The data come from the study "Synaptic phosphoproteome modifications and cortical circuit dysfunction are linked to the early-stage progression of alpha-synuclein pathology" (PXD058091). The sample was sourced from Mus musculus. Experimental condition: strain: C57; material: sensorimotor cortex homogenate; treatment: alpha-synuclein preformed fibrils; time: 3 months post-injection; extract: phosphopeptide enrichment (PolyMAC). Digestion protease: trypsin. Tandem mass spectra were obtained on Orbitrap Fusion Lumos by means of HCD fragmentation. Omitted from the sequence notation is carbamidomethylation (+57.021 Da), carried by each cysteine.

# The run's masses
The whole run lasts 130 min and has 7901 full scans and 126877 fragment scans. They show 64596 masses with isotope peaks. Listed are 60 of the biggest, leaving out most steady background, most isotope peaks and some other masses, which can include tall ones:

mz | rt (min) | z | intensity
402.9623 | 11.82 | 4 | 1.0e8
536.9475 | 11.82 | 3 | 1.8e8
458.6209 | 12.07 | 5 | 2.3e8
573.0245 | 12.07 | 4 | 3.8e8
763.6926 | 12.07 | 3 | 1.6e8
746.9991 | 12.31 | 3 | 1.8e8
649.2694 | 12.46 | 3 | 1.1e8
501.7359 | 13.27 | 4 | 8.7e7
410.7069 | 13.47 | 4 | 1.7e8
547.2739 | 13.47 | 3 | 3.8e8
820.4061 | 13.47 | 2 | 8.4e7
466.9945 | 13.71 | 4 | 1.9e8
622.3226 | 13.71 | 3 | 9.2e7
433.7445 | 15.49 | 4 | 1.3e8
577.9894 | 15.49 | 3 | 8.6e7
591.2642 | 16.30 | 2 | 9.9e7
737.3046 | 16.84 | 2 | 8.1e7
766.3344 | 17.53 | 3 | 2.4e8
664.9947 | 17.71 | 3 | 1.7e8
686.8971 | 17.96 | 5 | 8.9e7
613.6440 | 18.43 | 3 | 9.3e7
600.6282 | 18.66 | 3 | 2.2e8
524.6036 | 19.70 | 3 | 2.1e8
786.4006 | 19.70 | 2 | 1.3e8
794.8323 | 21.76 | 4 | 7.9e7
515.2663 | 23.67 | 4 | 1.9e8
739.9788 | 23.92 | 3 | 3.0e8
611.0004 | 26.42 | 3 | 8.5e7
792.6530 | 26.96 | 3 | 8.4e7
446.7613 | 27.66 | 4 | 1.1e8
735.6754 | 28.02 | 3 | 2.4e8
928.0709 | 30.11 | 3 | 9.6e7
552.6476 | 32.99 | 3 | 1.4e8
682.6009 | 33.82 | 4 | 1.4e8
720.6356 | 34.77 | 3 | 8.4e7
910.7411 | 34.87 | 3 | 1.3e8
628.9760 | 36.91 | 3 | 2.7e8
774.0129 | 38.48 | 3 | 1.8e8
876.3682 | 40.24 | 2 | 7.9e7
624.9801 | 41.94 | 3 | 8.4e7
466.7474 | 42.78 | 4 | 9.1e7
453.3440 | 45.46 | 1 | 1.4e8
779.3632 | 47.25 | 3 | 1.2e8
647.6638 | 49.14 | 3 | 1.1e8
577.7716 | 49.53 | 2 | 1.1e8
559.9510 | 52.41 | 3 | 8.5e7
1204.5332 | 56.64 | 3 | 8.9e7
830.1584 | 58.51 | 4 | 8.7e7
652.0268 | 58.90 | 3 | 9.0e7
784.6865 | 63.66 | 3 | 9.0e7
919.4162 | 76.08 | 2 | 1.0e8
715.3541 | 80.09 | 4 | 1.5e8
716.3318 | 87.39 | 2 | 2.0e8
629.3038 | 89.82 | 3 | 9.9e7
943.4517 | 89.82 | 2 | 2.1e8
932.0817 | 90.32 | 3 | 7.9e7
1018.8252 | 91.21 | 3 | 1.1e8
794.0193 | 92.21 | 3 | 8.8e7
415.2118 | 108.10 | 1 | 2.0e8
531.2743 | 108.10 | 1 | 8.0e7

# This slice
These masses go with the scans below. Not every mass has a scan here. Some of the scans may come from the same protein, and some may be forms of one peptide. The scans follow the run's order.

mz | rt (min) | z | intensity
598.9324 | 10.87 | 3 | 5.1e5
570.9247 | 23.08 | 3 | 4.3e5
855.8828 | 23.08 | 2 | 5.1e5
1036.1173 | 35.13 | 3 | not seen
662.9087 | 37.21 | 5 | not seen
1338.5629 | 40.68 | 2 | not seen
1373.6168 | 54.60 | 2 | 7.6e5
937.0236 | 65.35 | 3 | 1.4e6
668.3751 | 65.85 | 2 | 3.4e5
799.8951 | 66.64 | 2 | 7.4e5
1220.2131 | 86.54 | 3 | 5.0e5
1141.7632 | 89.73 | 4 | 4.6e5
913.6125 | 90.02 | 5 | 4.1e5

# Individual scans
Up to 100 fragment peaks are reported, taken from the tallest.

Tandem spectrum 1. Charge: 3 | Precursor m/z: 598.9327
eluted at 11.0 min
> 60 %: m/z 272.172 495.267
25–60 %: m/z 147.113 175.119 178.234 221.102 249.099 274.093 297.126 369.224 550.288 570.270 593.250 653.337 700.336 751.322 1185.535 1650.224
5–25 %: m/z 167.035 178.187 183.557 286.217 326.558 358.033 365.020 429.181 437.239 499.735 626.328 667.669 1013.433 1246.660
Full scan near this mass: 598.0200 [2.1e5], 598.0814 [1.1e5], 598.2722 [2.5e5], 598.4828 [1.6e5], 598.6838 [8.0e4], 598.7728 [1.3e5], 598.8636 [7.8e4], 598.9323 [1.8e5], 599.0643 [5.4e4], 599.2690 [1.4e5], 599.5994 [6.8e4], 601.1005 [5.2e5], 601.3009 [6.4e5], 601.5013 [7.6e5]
Peptide call: QHYQKETESAPGS(+79.97)PR (prob. 90%)
Source protein: La-related protein 1 (Larp1, Q6ZQ58)
Ions assigned:
- 175.119: y1
- 249.099: b2-NH3
- 272.172: y2
- 297.126: y5++
- 429.181: b3
- 495.267: y5-H3PO4
- 593.250: y5
- 653.337: y7-H3PO4
- 751.322: y7
- 1185.535: b10-NH3

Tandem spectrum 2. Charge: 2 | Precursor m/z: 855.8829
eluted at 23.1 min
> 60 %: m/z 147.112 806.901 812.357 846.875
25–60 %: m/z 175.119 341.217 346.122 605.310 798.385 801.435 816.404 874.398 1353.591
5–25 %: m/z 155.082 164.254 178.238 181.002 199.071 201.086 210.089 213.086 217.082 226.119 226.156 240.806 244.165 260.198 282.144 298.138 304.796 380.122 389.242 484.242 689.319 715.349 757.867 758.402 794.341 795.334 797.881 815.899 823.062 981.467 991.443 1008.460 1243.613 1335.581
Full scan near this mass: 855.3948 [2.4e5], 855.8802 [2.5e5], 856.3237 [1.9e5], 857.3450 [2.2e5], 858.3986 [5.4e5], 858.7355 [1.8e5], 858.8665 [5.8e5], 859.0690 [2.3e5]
Peptide call: EAAADRES(+79.97)PVSEEIK (prob. 90%)
Source protein: Lysosomal cholesterol signaling protein (Gpr155, A2AWR3)
Ions assigned:
- 147.112: y1
- 199.071: internal SE-H2O
- 201.086: b2
- 217.082: internal SE
- 260.198: y2
- 346.122: internal SEE
- 389.242: y3
- 605.310: y5
- 801.435: y7
- 806.901: parent-H3PO4++
- 812.357: b8-H3PO4
- 846.875: parent-H2O++
- 1008.460: b10-H3PO4
- 1353.591: b13-H3PO4

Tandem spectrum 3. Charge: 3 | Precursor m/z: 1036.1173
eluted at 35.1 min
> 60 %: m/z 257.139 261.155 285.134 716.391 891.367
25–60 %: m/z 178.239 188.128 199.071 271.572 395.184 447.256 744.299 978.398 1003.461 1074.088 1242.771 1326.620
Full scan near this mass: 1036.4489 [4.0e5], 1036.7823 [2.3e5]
Peptide call: HFQDSEFSSSQGEDENVAKTS(+79.97)PTASVNK (prob. 60%); alternatively HFQDSEFSSS(+79.97)QGEDENVAKTSPTASVNK (prob. 10%); alternatively HFQDSEFSS(+79.97)SQGEDENVAKTSPTASVNK (prob. 10%); alternatively HFQDSEFSSSQGEDENVAKT(+79.97)SPTASVNK (prob. 10%)
Source protein: Soluble lamin-associated protein of 75 kDa (Fam169a, Q5XG69)
Ions assigned (top candidate):
- 257.139: a2
- 261.155: y2
- 285.134: b2
- 395.184: b3-H2O
- 447.256: y4
- 716.391: y7
- 744.299: b6
- 891.367: b7
- 978.398: b8
- 1003.461: parent-H3PO4+++

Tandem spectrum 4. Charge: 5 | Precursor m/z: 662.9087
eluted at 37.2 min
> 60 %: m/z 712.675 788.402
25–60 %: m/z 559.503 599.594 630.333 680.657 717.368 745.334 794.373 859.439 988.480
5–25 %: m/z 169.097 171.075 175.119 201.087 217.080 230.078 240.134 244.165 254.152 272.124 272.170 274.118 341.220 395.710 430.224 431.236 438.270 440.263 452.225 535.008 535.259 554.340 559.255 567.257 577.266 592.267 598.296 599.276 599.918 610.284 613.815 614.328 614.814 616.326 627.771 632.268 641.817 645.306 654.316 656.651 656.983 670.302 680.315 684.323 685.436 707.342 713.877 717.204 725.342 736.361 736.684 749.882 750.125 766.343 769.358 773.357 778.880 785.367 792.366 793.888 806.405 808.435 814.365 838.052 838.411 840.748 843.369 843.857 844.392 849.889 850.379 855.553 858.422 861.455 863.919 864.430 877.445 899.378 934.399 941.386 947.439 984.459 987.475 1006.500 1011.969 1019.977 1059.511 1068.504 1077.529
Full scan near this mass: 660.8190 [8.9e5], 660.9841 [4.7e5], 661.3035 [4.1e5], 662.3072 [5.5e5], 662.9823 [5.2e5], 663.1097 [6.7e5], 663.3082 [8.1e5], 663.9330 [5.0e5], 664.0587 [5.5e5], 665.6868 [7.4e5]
Peptide call: ESPRPPAAAEAPAGS(+79.97)DGEDGGRRDFVEAPPPK (prob. 90%)
Source protein: La-related protein 1 (Larp1, Q6ZQ58)
Ions assigned:
- 217.080: b2
- 230.078: internal DGG
- 240.134: internal PAA
- 244.165: y2
- 272.124: internal AAE
- 341.220: y3
- 430.224: b9-H2O++
- 438.270: y4
- 452.225: b4-H2O
- 670.302: y18+++
- 717.368: b7-H2O
- 745.334: y21+++
- 788.402: b8-H2O
- 806.405: b8
- 859.439: b9-H2O
- 863.919: y16++
- 877.445: b9
- 984.459: y19-H3PO4++
- 988.480: b10-H2O
- 1006.500: b10
- 1019.977: y20-H3PO4++
- 1059.511: b11-H2O
- 1068.504: y21-H3PO4++
- 1077.529: b11

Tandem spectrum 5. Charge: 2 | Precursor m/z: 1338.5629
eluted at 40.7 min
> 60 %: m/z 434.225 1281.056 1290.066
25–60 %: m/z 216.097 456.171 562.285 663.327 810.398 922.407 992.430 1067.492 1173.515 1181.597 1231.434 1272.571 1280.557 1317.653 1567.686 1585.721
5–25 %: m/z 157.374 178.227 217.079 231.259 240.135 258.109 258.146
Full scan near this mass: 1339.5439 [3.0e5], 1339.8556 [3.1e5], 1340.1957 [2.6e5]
Peptide call: SQS(+79.97)EEQSEASSEHLEQFTQSAEK (prob. 30%); alternatively SQSEEQSEAS(+79.97)SEHLEQFTQSAEK (prob. 25%); alternatively SQSEEQS(+79.97)EASSEHLEQFTQSAEK (prob. 20%); alternatively SQSEEQSEASS(+79.97)EHLEQFTQSAEK (prob. 10%)
Source protein: Soluble lamin-associated protein of 75 kDa (Fam169a, Q5XG69)
Ions assigned (top candidate):
- 216.097: b2
- 258.146: y2-H2O
- 434.225: y4
- 562.285: y5
- 663.327: y6
- 810.398: y7
- 1067.492: y9
- 1317.653: y11

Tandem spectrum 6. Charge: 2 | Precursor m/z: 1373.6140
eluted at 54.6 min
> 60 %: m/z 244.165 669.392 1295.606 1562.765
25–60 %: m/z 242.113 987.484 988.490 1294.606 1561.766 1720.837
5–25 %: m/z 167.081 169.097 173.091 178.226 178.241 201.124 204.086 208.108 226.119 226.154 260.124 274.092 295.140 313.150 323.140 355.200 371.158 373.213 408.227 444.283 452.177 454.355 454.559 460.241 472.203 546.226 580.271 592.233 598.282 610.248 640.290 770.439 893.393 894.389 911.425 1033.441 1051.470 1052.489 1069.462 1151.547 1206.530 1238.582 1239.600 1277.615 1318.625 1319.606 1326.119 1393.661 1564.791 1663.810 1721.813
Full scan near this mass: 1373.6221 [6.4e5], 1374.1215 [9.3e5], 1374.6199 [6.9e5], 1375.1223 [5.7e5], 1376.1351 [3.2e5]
Peptide call: TASISSS(+79.97)PSEGTPAVGSYGCTPQSLPK (prob. 45%); alternatively TASISSSPSEGT(+79.97)PAVGSYGCTPQSLPK (prob. 25%); alternatively TASISSSPS(+79.97)EGTPAVGSYGCTPQSLPK (prob. 10%); alternatively TASISS(+79.97)SPSEGTPAVGSYGCTPQSLPK (prob. 5%)
Source protein: La-related protein 1 (Larp1, Q6ZQ58)
Ions assigned (top candidate):
- 173.091: b2
- 226.154: y2-H2O
- 242.113: b3-H2O
- 244.165: y2
- 260.124: b3
- 295.140: internal PQS-H2O
- 313.150: internal PQS
- 355.200: b4-H2O
- 371.158: internal PSEG
- 373.213: b4
- 444.283: y4
- 460.241: b5
- 472.203: internal PSEGT
- 669.392: y6
- 770.439: y7
- 987.484: y9
- 988.490: y9 13C
- 1238.582: y25-H3PO4++
- 1294.606: y12
- 1295.606: y12 13C
- 1393.661: y13
- 1561.766: y15
- 1562.765: y15 13C

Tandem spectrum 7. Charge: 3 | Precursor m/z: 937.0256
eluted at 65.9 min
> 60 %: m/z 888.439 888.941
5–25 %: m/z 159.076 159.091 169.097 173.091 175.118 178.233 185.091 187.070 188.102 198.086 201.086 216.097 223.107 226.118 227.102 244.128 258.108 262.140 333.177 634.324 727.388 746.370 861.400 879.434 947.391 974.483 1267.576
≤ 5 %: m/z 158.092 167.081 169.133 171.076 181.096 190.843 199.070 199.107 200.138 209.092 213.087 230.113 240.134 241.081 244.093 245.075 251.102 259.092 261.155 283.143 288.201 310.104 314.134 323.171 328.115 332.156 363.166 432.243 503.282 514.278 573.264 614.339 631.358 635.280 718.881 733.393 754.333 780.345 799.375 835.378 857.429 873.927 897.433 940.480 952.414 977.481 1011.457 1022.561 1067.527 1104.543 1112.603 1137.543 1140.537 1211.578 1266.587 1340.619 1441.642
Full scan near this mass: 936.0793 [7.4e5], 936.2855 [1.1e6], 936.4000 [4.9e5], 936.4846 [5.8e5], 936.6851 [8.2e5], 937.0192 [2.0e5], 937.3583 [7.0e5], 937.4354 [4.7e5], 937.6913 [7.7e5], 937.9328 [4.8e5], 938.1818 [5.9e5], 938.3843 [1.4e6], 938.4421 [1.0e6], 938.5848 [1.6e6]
Peptide call: NTFT(+79.97)AWS(+79.97)EEDSDYEIDDRDVNK (prob. 45%); alternatively NTFT(+79.97)AWSEEDS(+79.97)DYEIDDRDVNK (prob. 30%); alternatively NTFTAWS(+79.97)EEDS(+79.97)DYEIDDRDVNK (prob. 10%)
Source protein: La-related protein 1 (Larp1, Q6ZQ58)
Ions assigned (top candidate):
- 159.091: immonium W
- 188.102: a2
- 198.086: b2-H2O
- 199.070: b2-NH3
- 216.097: b2
- 244.128: y2-NH3
- 261.155: y2
- 363.166: b3
- 746.370: y6
- 861.400: y7
- 974.483: y8
- 1266.587: y10

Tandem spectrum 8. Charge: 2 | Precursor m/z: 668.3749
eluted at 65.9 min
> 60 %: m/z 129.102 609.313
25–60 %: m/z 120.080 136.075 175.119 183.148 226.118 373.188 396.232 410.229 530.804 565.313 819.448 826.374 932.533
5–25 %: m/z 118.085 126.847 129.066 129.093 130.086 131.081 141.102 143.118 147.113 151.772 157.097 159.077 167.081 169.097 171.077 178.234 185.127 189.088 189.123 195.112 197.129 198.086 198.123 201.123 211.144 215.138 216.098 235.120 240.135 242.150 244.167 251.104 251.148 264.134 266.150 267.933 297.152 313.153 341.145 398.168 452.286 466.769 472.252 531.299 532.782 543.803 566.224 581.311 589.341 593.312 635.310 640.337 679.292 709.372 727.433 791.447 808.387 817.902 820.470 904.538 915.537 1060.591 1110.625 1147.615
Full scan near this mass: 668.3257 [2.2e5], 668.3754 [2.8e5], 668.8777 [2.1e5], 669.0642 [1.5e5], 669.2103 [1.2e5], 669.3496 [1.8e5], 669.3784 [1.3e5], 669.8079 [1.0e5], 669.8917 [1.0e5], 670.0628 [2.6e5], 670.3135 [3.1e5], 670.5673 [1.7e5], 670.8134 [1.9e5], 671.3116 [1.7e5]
Peptide call: PQFVHPILQSAV (prob. 99%)
Source protein: Protein kinase C alpha type (Prkca, P20444)
Ions assigned:
- 118.085: y1
- 120.080: immonium F
- 189.123: y2
- 198.123: a2
- 226.118: b2
- 373.188: b3
- 410.229: b7++
- 452.286: internal PILQ
- 466.769: b8++
- 472.252: b4
- 530.804: b9++
- 565.313: b10-H2O++
- 609.313: b5
- 727.433: y7
- 819.448: b7
- 904.538: a8
- 932.533: b8
- 1060.591: b9
- 1110.625: y10
- 1147.615: b10

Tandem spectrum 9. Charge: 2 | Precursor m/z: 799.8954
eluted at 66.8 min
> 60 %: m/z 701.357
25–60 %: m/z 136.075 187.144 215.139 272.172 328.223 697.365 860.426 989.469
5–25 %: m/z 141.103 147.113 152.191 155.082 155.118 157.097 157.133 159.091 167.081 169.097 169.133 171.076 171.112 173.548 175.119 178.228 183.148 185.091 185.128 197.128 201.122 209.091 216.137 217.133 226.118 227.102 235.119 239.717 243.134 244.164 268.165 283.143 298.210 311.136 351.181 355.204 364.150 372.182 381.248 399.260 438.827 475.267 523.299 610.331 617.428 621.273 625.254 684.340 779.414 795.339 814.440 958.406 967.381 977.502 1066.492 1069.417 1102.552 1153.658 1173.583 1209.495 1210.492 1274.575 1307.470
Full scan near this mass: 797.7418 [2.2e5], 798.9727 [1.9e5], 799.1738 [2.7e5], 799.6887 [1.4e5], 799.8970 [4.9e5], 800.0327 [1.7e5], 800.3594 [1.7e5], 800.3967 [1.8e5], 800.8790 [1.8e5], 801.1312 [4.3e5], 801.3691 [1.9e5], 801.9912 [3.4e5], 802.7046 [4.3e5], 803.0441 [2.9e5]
Peptide call: TILALEYSSPAT(+79.97)PR (prob. 99%)
Source protein: XK-related protein 7 (Xkr7, Q5GH64)
Ions assigned:
- 136.075: immonium Y
- 141.103: internal PA-CO
- 157.097: internal SP-CO
- 157.133: internal LA-CO
- 167.081: internal SP-H2O
- 169.097: internal PA
- 175.119: y1
- 185.091: internal SP
- 185.128: internal LA
- 187.144: a2
- 197.128: b2-H2O
- 215.139: b2
- 243.134: internal LE
- 272.172: y2
- 298.210: internal ILA
- 328.223: b3
- 381.248: b4-H2O
- 399.260: b4
- 523.299: y5-H3PO4
- 610.331: y6-H3PO4
- 621.273: y5
- 697.365: y7-H3PO4
- 795.339: y7
- 860.426: y8-H3PO4
- 958.406: y8
- 989.469: y9-H3PO4
- 1102.552: y10-H3PO4
- 1173.583: y11-H3PO4

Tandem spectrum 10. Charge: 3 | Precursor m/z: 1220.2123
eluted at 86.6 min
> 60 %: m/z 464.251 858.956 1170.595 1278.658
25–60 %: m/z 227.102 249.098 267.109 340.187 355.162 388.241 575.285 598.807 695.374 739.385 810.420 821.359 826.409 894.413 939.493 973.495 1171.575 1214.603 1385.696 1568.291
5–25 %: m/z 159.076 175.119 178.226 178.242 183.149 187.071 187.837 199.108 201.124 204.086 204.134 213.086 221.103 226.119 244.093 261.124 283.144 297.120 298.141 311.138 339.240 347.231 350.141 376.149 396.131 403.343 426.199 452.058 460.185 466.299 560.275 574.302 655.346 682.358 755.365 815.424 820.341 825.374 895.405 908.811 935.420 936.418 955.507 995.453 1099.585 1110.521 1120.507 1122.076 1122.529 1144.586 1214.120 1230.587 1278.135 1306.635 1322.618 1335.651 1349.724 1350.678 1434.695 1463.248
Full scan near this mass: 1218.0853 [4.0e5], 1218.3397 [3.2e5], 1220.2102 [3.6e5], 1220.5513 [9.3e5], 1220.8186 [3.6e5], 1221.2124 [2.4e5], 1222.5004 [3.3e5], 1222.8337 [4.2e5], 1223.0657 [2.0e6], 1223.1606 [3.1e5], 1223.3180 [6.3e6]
Peptide call: EHM(+15.99)MDGVTTRTFCGT(+79.97)PDYIAPEIIAYQPYGK as its M+1 isotope (prob. 40%); alternatively EHM(+15.99)MDGVTTRTFCGTPDY(+79.97)IAPEIIAYQPYGK as its M+1 isotope (prob. 35%); alternatively EHMM(+15.99)DGVTTRTFCGT(+79.97)PDYIAPEIIAYQPYGK as its M+1 isotope (prob. 10%)
Source protein: Protein kinase C alpha type (Prkca, P20444)
Ions assigned (top candidate):
- 204.134: y2
- 249.098: b2-H2O
- 267.109: b2
- 298.141: internal APE
- 340.187: internal PEI
- 376.149: internal PDY
- 396.131: b3-H2O
- 464.251: y4
- 560.275: internal PDYIA
- 575.285: y5-NH3
- 755.365: y6
- 820.341: b14++
- 826.409: y7
- 939.493: y8
- 1278.658: y11
- 1349.724: y12

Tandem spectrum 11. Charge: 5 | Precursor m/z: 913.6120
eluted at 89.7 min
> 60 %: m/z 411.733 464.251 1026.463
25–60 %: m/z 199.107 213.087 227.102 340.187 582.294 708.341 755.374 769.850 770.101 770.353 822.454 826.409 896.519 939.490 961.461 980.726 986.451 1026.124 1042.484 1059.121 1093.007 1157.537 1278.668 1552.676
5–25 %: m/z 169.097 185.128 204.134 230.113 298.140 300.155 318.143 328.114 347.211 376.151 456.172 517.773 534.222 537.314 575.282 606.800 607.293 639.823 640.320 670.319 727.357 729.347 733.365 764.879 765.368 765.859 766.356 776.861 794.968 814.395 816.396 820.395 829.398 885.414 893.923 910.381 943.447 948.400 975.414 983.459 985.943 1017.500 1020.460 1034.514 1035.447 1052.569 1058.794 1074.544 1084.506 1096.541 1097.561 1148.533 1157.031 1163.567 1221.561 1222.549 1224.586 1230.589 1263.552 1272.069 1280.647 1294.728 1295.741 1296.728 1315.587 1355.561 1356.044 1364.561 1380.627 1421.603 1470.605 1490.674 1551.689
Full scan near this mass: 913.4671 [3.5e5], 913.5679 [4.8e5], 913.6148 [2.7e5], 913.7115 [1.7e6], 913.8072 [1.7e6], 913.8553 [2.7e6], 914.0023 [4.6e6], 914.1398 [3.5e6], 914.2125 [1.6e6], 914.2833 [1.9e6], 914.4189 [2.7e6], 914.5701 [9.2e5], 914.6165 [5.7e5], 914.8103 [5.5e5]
Peptide call: IADFGMCKEHMMDGVTTRTFCGTPDY(+79.97)IAPEIIAYQPYGK (prob. 25%); alternatively IADFGMCKEHMMDGVTTRTFCGT(+79.97)PDYIAPEIIAYQPYGK (prob. 10%); alternatively IADFGMCKEHMMDGVT(+79.97)TRTFCGTPDYIAPEIIAYQPYGK (prob. 10%); alternatively IADFGMCKEHMMDGVTT(+79.97)RTFCGTPDYIAPEIIAYQPYGK (prob. 10%)
Source protein: Protein kinase C alpha type (Prkca, P20444), if the peptide is right
Ions assigned (top candidate):
- 185.128: b2
- 204.134: y2
- 300.155: b3
- 464.251: y4
- 575.282: y5-NH3
- 755.374: y6
- 826.409: y7
- 939.490: y8
- 1052.569: y9
- 1278.668: y11
- 1421.603: b25-NH3++

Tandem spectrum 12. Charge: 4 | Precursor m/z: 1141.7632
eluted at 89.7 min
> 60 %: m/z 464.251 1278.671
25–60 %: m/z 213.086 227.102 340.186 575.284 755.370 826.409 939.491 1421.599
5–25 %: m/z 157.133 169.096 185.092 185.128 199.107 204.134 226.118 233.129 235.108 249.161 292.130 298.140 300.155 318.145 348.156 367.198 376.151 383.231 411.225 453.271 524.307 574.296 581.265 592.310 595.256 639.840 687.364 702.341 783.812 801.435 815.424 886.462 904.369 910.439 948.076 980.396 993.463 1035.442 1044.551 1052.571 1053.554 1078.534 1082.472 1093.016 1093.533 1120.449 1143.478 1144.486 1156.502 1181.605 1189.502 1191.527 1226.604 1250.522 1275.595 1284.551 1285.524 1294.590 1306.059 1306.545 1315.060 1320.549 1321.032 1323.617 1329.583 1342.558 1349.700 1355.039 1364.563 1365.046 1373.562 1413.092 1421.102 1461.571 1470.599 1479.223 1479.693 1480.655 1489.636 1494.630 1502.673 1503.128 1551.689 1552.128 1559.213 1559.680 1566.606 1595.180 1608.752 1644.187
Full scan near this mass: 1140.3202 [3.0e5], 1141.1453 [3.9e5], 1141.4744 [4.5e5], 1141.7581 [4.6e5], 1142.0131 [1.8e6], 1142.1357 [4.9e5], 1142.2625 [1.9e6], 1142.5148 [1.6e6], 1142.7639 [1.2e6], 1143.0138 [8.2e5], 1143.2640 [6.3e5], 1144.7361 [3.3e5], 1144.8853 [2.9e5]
Peptide call: IADFGMCKEHMMDGVT(+79.97)TRTFCGTPDYIAPEIIAYQPYGK (prob. 35%); alternatively IADFGMCKEHMMDGVTT(+79.97)RTFCGTPDYIAPEIIAYQPYGK (prob. 30%); alternatively IADFGMCKEHMMDGVTTRT(+79.97)FCGTPDYIAPEIIAYQPYGK (prob. 20%); alternatively IADFGMCKEHMMDGVTTRTFCGT(+79.97)PDYIAPEIIAYQPYGK (prob. 15%)
Source protein: Protein kinase C alpha type (Prkca, P20444)
Ions assigned (top candidate):
- 157.133: a2
- 169.096: internal AP
- 185.092: internal PD-CO
- 185.128: b2
- 199.107: internal TP
- 204.134: y2
- 213.086: internal PD
- 226.118: internal QP
- 227.102: internal PE
- 235.108: internal AY
- 292.130: internal YQ
- 298.140: internal APE
- 300.155: b3
- 318.145: internal PYG
- 340.186: internal PEI
- 367.198: y3
- 376.151: internal PDY
- 411.225: internal IAPE
- 453.271: internal PEII
- 464.251: y4
- 524.307: internal PEIIA
- 575.284: y5-NH3
- 592.310: y5
- 595.256: b10++
- 639.840: y11++
- 755.370: y6
- 783.812: b13++
- 826.409: y7
- 939.491: y8
- 980.396: b25+++
- 1035.442: b9-NH3
- 1052.571: y9
- 1078.534: y19++
- 1082.472: b19-H3PO4++
- 1181.605: y10
- 1189.502: b10
- 1278.671: y11
- 1315.060: b23-H3PO4++
- 1320.549: b11
- 1349.700: y12
- 1355.039: b23-H2O++
- 1421.102: b25-H3PO4++
- 1421.599: b25-H3PO4++ 13C
- 1461.571: b25-NH3++
- 1566.606: b13

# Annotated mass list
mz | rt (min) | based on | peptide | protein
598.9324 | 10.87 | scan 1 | QHYQKETESAPGS(+79.97)PR | Larp1
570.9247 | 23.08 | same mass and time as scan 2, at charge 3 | EAAADRES(+79.97)PVSEEIK | Gpr155
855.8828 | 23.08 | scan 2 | EAAADRES(+79.97)PVSEEIK | Gpr155
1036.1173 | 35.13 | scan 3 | HFQDSEFSSSQGEDENVAKTS(+79.97)PTASVNK (site uncertain) | Fam169a
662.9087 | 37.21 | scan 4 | ESPRPPAAAEAPAGS(+79.97)DGEDGGRRDFVEAPPPK | Larp1
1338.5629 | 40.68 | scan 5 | SQS(+79.97)EEQSEASSEHLEQFTQSAEK (site uncertain) | Fam169a
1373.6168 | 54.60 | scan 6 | TASISSS(+79.97)PSEGTPAVGSYGCTPQSLPK (site uncertain) | Larp1
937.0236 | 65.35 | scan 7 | NTFT(+79.97)AWS(+79.97)EEDSDYEIDDRDVNK (site uncertain) | Larp1
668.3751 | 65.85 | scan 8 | PQFVHPILQSAV | Prkca
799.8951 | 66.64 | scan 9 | TILALEYSSPAT(+79.97)PR | Xkr7
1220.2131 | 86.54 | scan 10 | EHM(+15.99)MDGVTTRTFCGT(+79.97)PDYIAPEIIAYQPYGK as its M+1 isotope (site uncertain) | Prkca
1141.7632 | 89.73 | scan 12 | IADFGMCKEHMMDGVT(+79.97)TRTFCGTPDYIAPEIIAYQPYGK (site uncertain) | Prkca
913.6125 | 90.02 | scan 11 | IADFGMCKEHMMDGVTTRTFCGTPDY(+79.97)IAPEIIAYQPYGK (only a guess) | Prkca, if the peptide is right

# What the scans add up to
- Scans 1, 4, 6 and 7: 4 peptides of La-related protein 1 (Larp1, Q6ZQ58). These scans cover residues 67-98, 486-500, 598-619 and 822-848 of its 1072 residues.
- Scans 3 and 5: 2 peptides of Soluble lamin-associated protein of 75 kDa (Fam169a, Q5XG69). These scans cover residues 339-366 and 604-626 of its 665 residues.
- Scans 8, 10 and 12: 3 peptides of Protein kinase C alpha type (Prkca, P20444). These scans cover residues 479-517 and 661-672 of its 672 residues. Scan 11 may belong here too.